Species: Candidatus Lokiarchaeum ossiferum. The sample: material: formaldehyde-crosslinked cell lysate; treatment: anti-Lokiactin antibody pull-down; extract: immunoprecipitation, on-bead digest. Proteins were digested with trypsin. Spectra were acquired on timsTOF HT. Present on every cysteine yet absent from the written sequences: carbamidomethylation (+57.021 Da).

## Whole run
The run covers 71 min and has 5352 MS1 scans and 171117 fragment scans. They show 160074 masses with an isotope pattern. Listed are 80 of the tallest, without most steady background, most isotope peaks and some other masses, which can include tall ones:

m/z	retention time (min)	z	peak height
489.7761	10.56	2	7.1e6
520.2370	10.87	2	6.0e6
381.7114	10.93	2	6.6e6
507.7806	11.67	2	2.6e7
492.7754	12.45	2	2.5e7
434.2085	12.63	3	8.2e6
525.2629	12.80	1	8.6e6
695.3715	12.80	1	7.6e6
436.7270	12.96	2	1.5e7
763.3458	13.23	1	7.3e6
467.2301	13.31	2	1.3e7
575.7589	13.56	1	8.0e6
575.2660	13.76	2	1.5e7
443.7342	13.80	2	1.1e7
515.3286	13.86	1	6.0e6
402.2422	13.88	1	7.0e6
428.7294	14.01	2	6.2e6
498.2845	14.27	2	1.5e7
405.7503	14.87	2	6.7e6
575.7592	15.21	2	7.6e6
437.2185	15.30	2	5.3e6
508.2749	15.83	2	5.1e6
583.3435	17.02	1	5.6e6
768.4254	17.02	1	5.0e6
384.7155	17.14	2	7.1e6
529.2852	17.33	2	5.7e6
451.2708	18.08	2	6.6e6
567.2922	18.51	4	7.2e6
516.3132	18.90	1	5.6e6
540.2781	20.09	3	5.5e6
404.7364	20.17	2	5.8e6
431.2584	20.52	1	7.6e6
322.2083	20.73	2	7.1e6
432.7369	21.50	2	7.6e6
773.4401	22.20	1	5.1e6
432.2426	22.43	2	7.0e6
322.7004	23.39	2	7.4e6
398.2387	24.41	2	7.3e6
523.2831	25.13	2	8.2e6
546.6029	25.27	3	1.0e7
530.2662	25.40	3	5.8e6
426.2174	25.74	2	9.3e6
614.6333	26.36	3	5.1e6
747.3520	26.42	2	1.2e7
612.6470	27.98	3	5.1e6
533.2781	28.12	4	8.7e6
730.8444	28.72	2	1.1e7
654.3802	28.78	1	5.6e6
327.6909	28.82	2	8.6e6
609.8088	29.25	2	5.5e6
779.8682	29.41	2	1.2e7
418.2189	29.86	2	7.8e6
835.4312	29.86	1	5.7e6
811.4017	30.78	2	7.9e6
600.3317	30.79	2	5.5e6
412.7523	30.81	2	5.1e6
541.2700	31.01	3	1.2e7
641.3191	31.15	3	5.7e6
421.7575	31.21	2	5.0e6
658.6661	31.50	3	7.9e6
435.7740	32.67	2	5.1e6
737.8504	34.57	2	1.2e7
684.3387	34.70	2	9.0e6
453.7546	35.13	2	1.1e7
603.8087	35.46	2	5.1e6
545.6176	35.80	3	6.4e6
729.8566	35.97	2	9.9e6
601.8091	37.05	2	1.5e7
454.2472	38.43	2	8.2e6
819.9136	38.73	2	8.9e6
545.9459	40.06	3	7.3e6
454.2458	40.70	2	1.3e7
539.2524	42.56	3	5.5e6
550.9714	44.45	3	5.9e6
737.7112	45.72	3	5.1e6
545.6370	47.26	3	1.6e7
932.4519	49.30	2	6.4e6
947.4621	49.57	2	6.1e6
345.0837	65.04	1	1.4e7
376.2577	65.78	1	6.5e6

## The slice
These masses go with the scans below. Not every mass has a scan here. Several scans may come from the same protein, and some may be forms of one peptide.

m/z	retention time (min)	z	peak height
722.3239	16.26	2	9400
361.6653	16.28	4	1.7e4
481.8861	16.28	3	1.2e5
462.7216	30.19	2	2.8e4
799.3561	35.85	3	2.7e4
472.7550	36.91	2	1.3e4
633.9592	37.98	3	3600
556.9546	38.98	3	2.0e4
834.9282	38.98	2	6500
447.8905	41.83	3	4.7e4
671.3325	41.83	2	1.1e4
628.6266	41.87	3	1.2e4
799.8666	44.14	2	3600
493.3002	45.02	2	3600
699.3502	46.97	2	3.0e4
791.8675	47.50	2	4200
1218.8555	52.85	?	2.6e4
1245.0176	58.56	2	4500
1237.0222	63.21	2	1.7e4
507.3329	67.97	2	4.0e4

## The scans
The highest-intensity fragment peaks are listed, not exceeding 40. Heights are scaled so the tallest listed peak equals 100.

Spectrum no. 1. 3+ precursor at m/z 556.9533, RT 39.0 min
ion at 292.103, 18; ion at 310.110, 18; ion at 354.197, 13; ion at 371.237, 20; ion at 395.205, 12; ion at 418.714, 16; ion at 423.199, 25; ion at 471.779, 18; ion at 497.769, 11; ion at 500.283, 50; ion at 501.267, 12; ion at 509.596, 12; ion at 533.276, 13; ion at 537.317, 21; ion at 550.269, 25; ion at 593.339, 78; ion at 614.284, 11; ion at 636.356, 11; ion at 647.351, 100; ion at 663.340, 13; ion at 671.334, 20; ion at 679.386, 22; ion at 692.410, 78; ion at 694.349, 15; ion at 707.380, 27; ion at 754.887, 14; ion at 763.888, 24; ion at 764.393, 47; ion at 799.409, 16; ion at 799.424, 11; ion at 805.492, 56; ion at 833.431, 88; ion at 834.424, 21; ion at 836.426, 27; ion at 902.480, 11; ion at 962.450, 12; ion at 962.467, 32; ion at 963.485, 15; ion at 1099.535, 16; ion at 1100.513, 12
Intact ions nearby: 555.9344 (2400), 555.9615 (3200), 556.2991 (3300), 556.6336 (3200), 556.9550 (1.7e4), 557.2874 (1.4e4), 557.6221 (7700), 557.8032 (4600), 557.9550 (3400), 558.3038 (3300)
Call: AAGKIEHEWFEVPR 99%
Protein: Dihydromethanophenazine:CoB--CoM heterodisulfide reductase subunit D (NEF87_004857, A0ABY6HYH4)
Explained peaks:
ion	m/z
b7^2	354.197
y3	371.237
b8^2	418.714
y4	500.283
y12^3	509.596
y13^3	533.276
y8^2	550.269
y5	647.351
y10^2	671.334
a7	679.386
b7	707.380
y12-18^2	754.887
y12^2	763.888
y13^2	799.409
y6	833.431
b8	836.426
y7	962.467
y8	1099.535
Likely co-fragmented peptide: GDHLVGFTLR (2+), giving b4 423.199, y5 593.339, y6 692.410, y7 805.492

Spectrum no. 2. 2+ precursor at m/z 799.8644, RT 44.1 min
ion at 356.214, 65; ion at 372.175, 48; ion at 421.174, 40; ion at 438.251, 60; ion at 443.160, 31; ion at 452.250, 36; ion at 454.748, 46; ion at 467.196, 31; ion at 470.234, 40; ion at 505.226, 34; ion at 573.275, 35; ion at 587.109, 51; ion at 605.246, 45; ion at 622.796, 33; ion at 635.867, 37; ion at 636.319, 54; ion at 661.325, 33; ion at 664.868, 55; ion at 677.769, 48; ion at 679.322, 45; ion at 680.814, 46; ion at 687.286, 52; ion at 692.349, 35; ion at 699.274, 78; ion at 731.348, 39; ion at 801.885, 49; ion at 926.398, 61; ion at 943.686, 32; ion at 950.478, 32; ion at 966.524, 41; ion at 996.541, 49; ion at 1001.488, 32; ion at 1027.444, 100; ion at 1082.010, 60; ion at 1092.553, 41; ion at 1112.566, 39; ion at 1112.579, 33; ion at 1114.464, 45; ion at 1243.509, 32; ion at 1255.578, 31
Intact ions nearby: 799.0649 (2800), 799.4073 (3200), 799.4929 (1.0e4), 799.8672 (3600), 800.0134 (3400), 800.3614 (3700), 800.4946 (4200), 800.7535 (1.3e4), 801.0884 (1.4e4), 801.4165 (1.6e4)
Call: LIEESTNLMM[Oxidation]DMR 35% / LIEESTNLM[Oxidation]MDMR 25% / LIEESTNLMMDM[Oxidation]R 25%
Protein: Dihydromethanophenazine:CoB--CoM heterodisulfide reductase subunit D (NEF87_004857, A0ABY6HYH4)
Explained peaks (best match):
ion	m/z
b3	356.214
int(IEE)	372.175
y8-18^2	505.226
y11-18^2	677.769
y5	699.274
y7	926.398
y8	1027.444
y9	1114.464
y10	1243.509

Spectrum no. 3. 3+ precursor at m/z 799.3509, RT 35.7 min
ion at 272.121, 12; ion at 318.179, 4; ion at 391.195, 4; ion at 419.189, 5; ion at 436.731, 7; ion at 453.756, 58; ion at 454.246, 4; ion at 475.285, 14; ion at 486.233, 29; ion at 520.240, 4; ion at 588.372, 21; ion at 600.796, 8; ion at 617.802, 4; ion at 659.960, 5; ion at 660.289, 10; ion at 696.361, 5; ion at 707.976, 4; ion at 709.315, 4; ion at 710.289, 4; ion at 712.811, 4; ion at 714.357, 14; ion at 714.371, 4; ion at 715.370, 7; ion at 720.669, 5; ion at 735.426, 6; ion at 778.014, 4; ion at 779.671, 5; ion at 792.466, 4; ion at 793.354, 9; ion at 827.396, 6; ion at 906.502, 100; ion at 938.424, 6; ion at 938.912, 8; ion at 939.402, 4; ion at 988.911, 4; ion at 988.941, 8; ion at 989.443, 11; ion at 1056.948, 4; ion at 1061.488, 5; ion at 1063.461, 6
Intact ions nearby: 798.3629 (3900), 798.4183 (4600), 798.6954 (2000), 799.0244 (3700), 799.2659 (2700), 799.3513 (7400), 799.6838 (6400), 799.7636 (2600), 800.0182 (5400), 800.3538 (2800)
Call: none found

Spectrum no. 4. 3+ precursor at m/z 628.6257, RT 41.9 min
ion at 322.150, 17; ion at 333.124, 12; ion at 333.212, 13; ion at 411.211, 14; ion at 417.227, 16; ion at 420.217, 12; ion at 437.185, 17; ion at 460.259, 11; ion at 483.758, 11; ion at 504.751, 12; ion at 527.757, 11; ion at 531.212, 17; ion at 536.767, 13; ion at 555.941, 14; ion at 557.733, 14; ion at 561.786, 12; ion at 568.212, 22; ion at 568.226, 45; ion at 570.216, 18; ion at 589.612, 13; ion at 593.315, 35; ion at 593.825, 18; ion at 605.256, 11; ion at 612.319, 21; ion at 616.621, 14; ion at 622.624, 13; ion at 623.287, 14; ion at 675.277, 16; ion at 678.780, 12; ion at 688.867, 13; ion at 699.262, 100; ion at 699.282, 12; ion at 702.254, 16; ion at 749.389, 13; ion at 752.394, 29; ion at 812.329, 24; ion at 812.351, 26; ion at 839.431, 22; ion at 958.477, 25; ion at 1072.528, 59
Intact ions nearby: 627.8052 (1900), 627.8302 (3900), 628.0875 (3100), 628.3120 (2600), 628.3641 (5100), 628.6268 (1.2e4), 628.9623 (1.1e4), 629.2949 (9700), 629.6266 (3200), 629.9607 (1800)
Call: ERLIEESTNLMMDM[Oxidation]R 98%
Protein: Dihydromethanophenazine:CoB--CoM heterodisulfide reductase subunit D (NEF87_004857, A0ABY6HYH4)
Explained peaks:
ion	m/z
y2	322.150
b7-18^2	420.217
y3	437.185
b9-18^2	527.757
b9^2	536.767
y9^2	557.733
y4	568.226
b10^2	593.315
precursor-18^3	622.624
y5	699.262
b6-18	752.394
y6	812.351
b7-18	839.431
b8	958.477
b9	1072.528

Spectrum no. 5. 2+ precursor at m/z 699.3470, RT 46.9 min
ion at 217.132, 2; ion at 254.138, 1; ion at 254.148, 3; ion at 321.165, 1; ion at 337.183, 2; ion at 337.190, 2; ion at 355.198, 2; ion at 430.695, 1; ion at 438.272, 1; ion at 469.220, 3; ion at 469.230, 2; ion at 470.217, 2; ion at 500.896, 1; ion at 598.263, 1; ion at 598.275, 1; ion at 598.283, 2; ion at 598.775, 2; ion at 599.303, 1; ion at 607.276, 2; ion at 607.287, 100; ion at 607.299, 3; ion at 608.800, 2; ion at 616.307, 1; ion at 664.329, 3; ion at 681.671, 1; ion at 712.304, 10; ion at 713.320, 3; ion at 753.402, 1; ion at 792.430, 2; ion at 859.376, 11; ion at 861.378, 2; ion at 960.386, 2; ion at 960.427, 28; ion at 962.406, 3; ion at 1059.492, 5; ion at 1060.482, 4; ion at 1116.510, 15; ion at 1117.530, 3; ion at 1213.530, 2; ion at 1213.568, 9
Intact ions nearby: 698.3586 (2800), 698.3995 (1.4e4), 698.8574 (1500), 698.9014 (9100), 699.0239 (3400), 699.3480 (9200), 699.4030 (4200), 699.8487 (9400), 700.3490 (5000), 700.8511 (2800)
Call: ALPGVTFNEMYR 99%
Protein: Dihydromethanophenazine:CoB--CoM heterodisulfide reductase subunit D (NEF87_004857, A0ABY6HYH4)
Explained peaks:
ion	m/z
int(PGV)	254.148
int(PGVT)	355.198
b5	438.272
y3	469.220
y4	598.263
y10-18^2	598.283
y10-17^2	598.775
y10^2	607.287
int(PGVTFN)	616.307
y5	712.304
y6	859.376
y7	960.427
y8	1059.492
y9	1116.510
y10	1213.568

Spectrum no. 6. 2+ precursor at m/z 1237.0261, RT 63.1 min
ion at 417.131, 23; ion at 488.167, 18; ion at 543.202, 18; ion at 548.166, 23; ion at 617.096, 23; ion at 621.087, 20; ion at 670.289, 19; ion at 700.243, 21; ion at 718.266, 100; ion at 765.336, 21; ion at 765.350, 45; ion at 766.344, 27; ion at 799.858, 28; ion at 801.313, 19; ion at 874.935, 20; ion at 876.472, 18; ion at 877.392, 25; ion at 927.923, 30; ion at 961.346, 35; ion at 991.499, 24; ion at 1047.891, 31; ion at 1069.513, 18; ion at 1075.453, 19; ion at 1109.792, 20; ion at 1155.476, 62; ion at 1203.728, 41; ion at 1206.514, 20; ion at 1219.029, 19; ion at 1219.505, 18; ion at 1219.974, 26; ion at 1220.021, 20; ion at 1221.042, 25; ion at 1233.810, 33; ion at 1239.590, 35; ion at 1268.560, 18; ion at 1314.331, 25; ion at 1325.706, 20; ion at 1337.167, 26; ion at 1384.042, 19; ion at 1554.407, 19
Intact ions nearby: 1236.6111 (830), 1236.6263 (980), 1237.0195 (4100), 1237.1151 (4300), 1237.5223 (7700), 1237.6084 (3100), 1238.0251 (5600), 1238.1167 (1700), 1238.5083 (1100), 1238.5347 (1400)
Call: MDEGDAVGADIMLTECPFCWR 90%
Protein: Dihydromethanophenazine:CoB--CoM heterodisulfide reductase subunit D (NEF87_004857, A0ABY6HYH4)
Explained peaks:
ion	m/z
b5	548.166
b7	718.266
y5	765.350
y15^2	927.923
b10	961.346
y8	1155.476
y9	1268.560

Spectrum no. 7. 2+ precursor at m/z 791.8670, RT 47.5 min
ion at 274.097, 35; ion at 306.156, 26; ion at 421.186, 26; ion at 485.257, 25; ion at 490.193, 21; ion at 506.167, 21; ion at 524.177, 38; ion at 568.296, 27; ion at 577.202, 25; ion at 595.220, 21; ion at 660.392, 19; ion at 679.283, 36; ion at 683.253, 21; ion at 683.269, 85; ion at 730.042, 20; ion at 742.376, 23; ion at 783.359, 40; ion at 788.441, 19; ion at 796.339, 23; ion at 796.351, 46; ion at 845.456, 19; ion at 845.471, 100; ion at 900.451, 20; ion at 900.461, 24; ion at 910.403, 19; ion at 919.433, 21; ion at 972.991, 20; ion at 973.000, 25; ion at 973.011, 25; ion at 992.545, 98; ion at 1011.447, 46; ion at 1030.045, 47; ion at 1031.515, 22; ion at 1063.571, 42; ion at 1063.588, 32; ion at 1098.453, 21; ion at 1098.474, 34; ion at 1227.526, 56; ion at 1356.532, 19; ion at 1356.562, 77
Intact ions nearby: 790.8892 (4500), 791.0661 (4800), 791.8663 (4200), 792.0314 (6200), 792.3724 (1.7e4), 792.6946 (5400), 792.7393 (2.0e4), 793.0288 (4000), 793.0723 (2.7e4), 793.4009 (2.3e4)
Call: LIEESTNLMMDMR 99%
Protein: Dihydromethanophenazine:CoB--CoM heterodisulfide reductase subunit D (NEF87_004857, A0ABY6HYH4)
Explained peaks:
ion	m/z
y2	306.156
y3	421.186
b4	485.257
y5	683.269
precursor-17^2	783.359
y6	796.351
b8	900.461
y7	910.403
y8	1011.447
b9	1031.515
y9	1098.474
y10	1227.526
y11	1356.562

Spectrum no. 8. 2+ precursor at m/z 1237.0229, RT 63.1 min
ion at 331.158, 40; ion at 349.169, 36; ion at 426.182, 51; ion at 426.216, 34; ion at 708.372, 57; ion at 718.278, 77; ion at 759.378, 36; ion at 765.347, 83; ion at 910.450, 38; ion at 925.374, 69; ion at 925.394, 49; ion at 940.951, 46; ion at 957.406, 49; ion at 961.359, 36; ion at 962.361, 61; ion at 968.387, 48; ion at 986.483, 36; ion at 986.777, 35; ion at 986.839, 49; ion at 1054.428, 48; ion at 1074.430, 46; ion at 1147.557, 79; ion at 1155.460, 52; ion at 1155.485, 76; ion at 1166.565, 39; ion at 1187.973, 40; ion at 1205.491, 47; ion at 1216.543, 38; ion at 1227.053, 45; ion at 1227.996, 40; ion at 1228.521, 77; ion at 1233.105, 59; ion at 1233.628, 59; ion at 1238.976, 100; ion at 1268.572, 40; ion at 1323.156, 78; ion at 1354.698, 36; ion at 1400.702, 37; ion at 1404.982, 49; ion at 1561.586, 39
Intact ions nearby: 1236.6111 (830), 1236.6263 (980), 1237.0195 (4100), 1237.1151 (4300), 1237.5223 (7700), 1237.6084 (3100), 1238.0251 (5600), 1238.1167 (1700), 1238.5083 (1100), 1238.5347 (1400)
The same precursor as scan 6 and at about the same time. The peaks in common include that scan's b7, b10, y5, y8 and y9.
Call: MDEGDAVGADIMLTECPFCWR 90%
Protein: Dihydromethanophenazine:CoB--CoM heterodisulfide reductase subunit D (NEF87_004857, A0ABY6HYH4)
Explained peaks:
ion	m/z
b7	718.278
y5	765.347
y6	925.374
b10	961.359
y7	1054.428
b11	1074.430
y8	1155.460
b12	1205.491
precursor-18^2	1227.996
precursor-17^2	1228.521
y9	1268.572

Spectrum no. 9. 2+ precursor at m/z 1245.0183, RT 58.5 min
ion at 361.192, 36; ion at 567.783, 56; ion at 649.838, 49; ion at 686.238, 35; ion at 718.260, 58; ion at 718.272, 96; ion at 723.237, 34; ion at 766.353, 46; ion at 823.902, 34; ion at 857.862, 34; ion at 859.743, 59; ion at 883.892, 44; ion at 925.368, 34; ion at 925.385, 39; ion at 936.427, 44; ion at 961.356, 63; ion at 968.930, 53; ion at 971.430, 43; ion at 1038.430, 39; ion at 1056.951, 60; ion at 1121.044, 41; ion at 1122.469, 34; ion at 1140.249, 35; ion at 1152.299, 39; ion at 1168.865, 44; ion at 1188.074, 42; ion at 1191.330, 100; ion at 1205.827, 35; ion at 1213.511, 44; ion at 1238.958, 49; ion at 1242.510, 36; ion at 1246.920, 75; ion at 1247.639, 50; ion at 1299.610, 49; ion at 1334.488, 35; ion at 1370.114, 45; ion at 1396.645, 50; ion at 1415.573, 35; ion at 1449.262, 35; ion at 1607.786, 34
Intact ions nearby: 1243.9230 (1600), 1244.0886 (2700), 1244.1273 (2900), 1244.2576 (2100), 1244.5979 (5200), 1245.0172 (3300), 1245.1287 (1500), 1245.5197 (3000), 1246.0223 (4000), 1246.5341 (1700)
Compared with scan 8, the neutral mass is about 15.99 Da heavier. Recurring here: that scan's b7, b10 and y6.
Call: MDEGDAVGADIM[Oxidation]LTECPFCWR 90%
Protein: Dihydromethanophenazine:CoB--CoM heterodisulfide reductase subunit D (NEF87_004857, A0ABY6HYH4)
Explained peaks:
ion	m/z
y2	361.192
b7	718.272
y13^2	857.862
y6	925.385
b10	961.356
y16^2	971.430
y10	1415.573

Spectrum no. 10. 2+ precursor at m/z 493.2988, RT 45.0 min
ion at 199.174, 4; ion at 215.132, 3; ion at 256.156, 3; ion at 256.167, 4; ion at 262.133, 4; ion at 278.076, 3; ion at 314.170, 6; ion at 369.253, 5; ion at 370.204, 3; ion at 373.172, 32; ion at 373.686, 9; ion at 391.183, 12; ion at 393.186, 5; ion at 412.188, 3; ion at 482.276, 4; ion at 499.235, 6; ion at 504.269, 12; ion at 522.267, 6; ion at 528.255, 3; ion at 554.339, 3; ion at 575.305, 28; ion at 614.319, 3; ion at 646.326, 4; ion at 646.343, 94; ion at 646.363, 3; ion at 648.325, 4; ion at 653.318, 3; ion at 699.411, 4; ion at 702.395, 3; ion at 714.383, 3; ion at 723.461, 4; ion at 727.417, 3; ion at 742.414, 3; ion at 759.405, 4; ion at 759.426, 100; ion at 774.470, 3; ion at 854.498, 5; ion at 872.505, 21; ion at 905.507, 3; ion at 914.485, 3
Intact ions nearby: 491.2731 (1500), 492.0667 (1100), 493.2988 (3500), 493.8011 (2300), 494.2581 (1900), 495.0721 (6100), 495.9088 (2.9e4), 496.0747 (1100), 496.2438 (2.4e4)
Call: LLIAALEDK 99%
Protein: Uridylate kinase (NEF87_002634, A0ABY6HV60)
Explained peaks:
ion	m/z
int(IAA)	256.167
int(ALE)	314.170
int(LIAA)	369.253
y3-18	373.172
y3	391.183
y4	504.269
y5	575.305
y6	646.343
y7	759.426
y8-18	854.498
y8	872.505

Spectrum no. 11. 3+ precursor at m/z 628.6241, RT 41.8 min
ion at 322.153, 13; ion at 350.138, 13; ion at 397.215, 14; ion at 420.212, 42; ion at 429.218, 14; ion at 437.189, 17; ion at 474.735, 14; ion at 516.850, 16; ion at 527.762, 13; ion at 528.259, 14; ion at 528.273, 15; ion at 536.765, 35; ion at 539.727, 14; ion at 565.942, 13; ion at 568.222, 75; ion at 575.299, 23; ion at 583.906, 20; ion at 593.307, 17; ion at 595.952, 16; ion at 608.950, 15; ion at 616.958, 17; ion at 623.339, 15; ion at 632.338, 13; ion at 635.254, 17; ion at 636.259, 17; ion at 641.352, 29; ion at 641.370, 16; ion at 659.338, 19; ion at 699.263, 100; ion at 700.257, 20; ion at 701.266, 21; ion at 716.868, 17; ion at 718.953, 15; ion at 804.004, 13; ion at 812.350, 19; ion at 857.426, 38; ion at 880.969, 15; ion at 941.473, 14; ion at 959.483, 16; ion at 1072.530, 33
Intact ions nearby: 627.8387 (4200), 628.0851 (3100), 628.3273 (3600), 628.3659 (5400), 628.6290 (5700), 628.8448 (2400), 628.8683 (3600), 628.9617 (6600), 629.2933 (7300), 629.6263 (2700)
The same precursor as scan 4 and at about the same time. Shared peaks include that scan's b9, b9^2, b10^2, y2, y3, y4, y5 and y6.
Call: ERLIEESTNLMMDM[Oxidation]R 95%
Protein: Dihydromethanophenazine:CoB--CoM heterodisulfide reductase subunit D (NEF87_004857, A0ABY6HYH4)
Explained peaks:
ion	m/z
y2	322.153
y5^2	350.138
b7-18^2	420.212
b7^2	429.218
y3	437.189
b9-18^2	527.762
b9-17^2	528.259
b9^2	536.765
y4	568.222
b10^2	593.307
b5-18	623.339
b5	641.370
y5	699.263
y6	812.350
b7	857.426
b8-17	941.473
b9	1072.530

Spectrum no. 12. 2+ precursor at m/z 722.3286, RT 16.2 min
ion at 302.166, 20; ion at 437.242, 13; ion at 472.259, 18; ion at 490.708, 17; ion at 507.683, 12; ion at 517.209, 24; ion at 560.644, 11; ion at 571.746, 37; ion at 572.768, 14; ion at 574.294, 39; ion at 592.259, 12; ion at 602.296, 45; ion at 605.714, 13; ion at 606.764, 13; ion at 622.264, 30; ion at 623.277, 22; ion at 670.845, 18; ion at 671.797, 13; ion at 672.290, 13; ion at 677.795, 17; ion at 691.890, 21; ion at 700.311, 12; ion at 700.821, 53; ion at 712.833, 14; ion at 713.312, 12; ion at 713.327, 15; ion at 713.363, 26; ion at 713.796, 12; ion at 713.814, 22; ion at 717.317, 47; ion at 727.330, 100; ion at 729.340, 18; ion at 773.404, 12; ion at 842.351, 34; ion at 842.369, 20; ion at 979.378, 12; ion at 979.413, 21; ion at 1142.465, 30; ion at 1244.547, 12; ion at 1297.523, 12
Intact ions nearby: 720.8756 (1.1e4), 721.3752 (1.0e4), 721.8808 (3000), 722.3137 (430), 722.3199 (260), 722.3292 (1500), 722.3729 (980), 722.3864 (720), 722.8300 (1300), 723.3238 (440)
Call: TVTYHDPCHTGR 99%
Protein: Dihydromethanophenazine:CoB--CoM heterodisulfide reductase subunit D (NEF87_004857, A0ABY6HYH4)
Explained peaks:
ion	m/z
b3	302.166
y9^2	571.746
a5	574.294
b5	602.296
b10^2	606.764
y10^2	622.264
y11^2	671.797
precursor-18^2	713.327
precursor-17^2	713.814
b6	717.317
y6	727.330
y7	842.351
y8	979.413
y9	1142.465

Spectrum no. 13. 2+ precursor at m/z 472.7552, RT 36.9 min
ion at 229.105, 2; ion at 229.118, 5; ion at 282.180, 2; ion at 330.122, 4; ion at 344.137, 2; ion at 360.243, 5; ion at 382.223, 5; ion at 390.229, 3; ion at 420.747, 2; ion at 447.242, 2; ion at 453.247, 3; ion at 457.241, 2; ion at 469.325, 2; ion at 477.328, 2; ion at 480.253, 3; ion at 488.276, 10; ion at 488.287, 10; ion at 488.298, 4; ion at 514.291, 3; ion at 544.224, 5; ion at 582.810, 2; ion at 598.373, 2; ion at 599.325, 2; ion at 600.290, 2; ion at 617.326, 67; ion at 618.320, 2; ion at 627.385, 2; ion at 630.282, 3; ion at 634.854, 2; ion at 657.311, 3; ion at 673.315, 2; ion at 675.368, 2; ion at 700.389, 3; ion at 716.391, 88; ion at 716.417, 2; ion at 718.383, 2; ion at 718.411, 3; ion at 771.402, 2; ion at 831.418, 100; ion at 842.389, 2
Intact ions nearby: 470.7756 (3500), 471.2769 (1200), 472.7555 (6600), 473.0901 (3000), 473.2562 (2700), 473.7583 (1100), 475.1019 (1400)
Call: IDVEEALR 99%
Protein: Dihydromethanophenazine:CoB--CoM heterodisulfide reductase subunit D (NEF87_004857, A0ABY6HYH4)
Explained peaks:
ion	m/z
b2	229.118
y4	488.287
y5-18	599.325
y5-17	600.290
y5	617.326
b6	657.311
y6	716.391
y7	831.418

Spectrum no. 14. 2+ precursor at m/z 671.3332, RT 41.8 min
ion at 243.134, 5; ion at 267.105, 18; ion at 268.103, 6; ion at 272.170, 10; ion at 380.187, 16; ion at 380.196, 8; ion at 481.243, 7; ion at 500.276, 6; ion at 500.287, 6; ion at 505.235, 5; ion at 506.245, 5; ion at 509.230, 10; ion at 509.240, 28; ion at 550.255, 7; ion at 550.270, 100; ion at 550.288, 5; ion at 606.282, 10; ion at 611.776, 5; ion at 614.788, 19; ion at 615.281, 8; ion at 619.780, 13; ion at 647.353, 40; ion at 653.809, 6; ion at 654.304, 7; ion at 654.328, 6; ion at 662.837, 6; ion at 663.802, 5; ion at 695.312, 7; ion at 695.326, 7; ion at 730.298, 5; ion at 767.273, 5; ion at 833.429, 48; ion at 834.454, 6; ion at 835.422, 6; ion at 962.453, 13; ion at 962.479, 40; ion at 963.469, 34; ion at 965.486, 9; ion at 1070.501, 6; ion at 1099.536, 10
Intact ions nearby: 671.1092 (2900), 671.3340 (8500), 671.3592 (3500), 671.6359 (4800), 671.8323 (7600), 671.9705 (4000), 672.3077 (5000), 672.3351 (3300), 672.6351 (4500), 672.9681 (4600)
Compared with scan 1, the neutral mass is about 327.19 Da lighter. The peaks in common include scan 1's y4, y5, y6, y7, y8 and y8^2. Shifted by that mass: that scan's b7 to 380.196 (b3 here), b8 to 509.240 (b4 here).
Call: IEHEWFEVPR 99%
Protein: Dihydromethanophenazine:CoB--CoM heterodisulfide reductase subunit D (NEF87_004857, A0ABY6HYH4)
Explained peaks:
ion	m/z
b2	243.134
y2	272.170
b3	380.196
a4	481.243
y4	500.287
b4	509.240
y8^2	550.270
y9-17^2	606.282
y9^2	614.788
y5	647.353
b5	695.312
y6	833.429
y7	962.479
b8	1070.501
y8	1099.536

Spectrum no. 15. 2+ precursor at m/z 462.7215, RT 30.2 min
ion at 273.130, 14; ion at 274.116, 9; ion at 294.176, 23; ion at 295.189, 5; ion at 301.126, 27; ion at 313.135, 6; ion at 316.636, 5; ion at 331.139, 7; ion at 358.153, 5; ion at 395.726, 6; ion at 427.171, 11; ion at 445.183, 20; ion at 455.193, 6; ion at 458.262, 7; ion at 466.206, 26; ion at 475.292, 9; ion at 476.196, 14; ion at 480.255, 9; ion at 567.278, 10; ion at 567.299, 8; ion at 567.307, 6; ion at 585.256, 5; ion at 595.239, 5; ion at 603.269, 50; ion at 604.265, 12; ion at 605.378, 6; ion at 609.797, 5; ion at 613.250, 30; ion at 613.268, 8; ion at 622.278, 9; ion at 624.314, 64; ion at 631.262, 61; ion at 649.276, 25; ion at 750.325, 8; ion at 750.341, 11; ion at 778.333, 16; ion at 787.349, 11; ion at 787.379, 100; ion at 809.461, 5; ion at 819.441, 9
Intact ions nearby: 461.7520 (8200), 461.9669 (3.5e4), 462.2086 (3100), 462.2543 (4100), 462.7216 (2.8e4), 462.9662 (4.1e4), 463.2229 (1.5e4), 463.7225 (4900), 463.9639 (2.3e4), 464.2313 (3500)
Call: HYGSWFK 99%
Protein: Dihydromethanophenazine:CoB--CoM heterodisulfide reductase subunit D (NEF87_004857, A0ABY6HYH4)
Explained peaks:
ion	m/z
a2	273.130
int(SW)	274.116
y2	294.176
b2	301.126
int(GSW)	331.139
b3	358.153
b4-18	427.171
b4	445.183
y3	480.255
y4	567.299
a5	603.269
b5-18	613.250
y5	624.314
b5	631.262
a6	750.341
b6	778.333
y6	787.379

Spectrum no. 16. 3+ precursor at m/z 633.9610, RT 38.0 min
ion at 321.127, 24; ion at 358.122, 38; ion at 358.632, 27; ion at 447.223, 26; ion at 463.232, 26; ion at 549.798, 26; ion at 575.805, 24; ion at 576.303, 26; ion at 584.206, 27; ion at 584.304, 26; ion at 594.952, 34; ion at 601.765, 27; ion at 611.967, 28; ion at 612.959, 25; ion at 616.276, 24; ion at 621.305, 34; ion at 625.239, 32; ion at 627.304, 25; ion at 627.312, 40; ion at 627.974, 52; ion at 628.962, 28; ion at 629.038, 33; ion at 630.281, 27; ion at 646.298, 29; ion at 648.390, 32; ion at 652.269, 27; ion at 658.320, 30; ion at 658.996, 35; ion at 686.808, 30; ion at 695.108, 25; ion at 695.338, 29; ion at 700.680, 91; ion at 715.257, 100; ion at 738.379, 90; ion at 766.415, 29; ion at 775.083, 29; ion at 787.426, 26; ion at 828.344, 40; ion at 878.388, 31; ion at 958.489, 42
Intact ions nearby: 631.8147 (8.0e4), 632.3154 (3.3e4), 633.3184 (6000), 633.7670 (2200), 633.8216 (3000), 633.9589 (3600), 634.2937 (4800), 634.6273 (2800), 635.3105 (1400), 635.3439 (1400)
Relative to scan 4, this peptide measures about 16.01 Da heavier. Recurring here: that scan's b8. Moved by the same mass: that scan's y5 to 715.257, y6 to 828.344.
Call: ERLIEESTNLMM[Oxidation]DM[Oxidation]R 70% / ERLIEESTNLM[Oxidation]M[Oxidation]DMR 10% / ERLIEESTNLM[Oxidation]MDM[Oxidation]R 5%
Protein: Dihydromethanophenazine:CoB--CoM heterodisulfide reductase subunit D (NEF87_004857, A0ABY6HYH4)
Explained peaks (best match):
ion	m/z
y4	584.206
b10-18^2	584.304
y5	715.257
y6	828.344
y7-64	878.388
b8	958.489

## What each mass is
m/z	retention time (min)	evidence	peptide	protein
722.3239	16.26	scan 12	TVTYHDPCHTGR	Dihydromethanophenazine:CoB--CoM heterodisulfide reductase subunit D (A0ABY6HYH4)
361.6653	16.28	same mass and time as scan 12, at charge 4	TVTYHDPCHTGR	Dihydromethanophenazine:CoB--CoM heterodisulfide reductase subunit D (A0ABY6HYH4)
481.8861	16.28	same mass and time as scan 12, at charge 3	TVTYHDPCHTGR	Dihydromethanophenazine:CoB--CoM heterodisulfide reductase subunit D (A0ABY6HYH4)
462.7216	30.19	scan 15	HYGSWFK	Dihydromethanophenazine:CoB--CoM heterodisulfide reductase subunit D (A0ABY6HYH4)
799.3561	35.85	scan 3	unassigned	-
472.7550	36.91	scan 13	IDVEEALR	Dihydromethanophenazine:CoB--CoM heterodisulfide reductase subunit D (A0ABY6HYH4)
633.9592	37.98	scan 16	ERLIEESTNLMM[Oxidation]DM[Oxidation]R (site uncertain)	Dihydromethanophenazine:CoB--CoM heterodisulfide reductase subunit D (A0ABY6HYH4)
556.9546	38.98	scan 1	AAGKIEHEWFEVPR	Dihydromethanophenazine:CoB--CoM heterodisulfide reductase subunit D (A0ABY6HYH4)
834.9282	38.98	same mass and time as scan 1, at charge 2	AAGKIEHEWFEVPR	Dihydromethanophenazine:CoB--CoM heterodisulfide reductase subunit D (A0ABY6HYH4)
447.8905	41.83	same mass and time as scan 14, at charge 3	IEHEWFEVPR	Dihydromethanophenazine:CoB--CoM heterodisulfide reductase subunit D (A0ABY6HYH4)
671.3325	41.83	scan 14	IEHEWFEVPR	Dihydromethanophenazine:CoB--CoM heterodisulfide reductase subunit D (A0ABY6HYH4)
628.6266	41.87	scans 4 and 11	ERLIEESTNLMMDM[Oxidation]R	Dihydromethanophenazine:CoB--CoM heterodisulfide reductase subunit D (A0ABY6HYH4)
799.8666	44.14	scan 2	LIEESTNLMM[Oxidation]DMR (site uncertain)	Dihydromethanophenazine:CoB--CoM heterodisulfide reductase subunit D (A0ABY6HYH4)
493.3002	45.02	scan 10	LLIAALEDK	Uridylate kinase (A0ABY6HV60)
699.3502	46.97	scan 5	ALPGVTFNEMYR	Dihydromethanophenazine:CoB--CoM heterodisulfide reductase subunit D (A0ABY6HYH4)
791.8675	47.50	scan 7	LIEESTNLMMDMR	Dihydromethanophenazine:CoB--CoM heterodisulfide reductase subunit D (A0ABY6HYH4)
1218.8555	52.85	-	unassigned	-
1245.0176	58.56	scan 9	MDEGDAVGADIM[Oxidation]LTECPFCWR	Dihydromethanophenazine:CoB--CoM heterodisulfide reductase subunit D (A0ABY6HYH4)
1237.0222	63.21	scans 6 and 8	MDEGDAVGADIMLTECPFCWR	Dihydromethanophenazine:CoB--CoM heterodisulfide reductase subunit D (A0ABY6HYH4)
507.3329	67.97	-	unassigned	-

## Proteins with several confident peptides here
- Scans 1, 2, 4, 5, 6, 7, 8, 9, 11, 12, 13, 14, 15 and 16: 9 peptides of Dihydromethanophenazine:CoB--CoM heterodisulfide reductase subunit D (NEF87_004857, A0ABY6HYH4). These scans cover residues 300-347, 352-363, 393-413 and 447-454 of its 469 residues.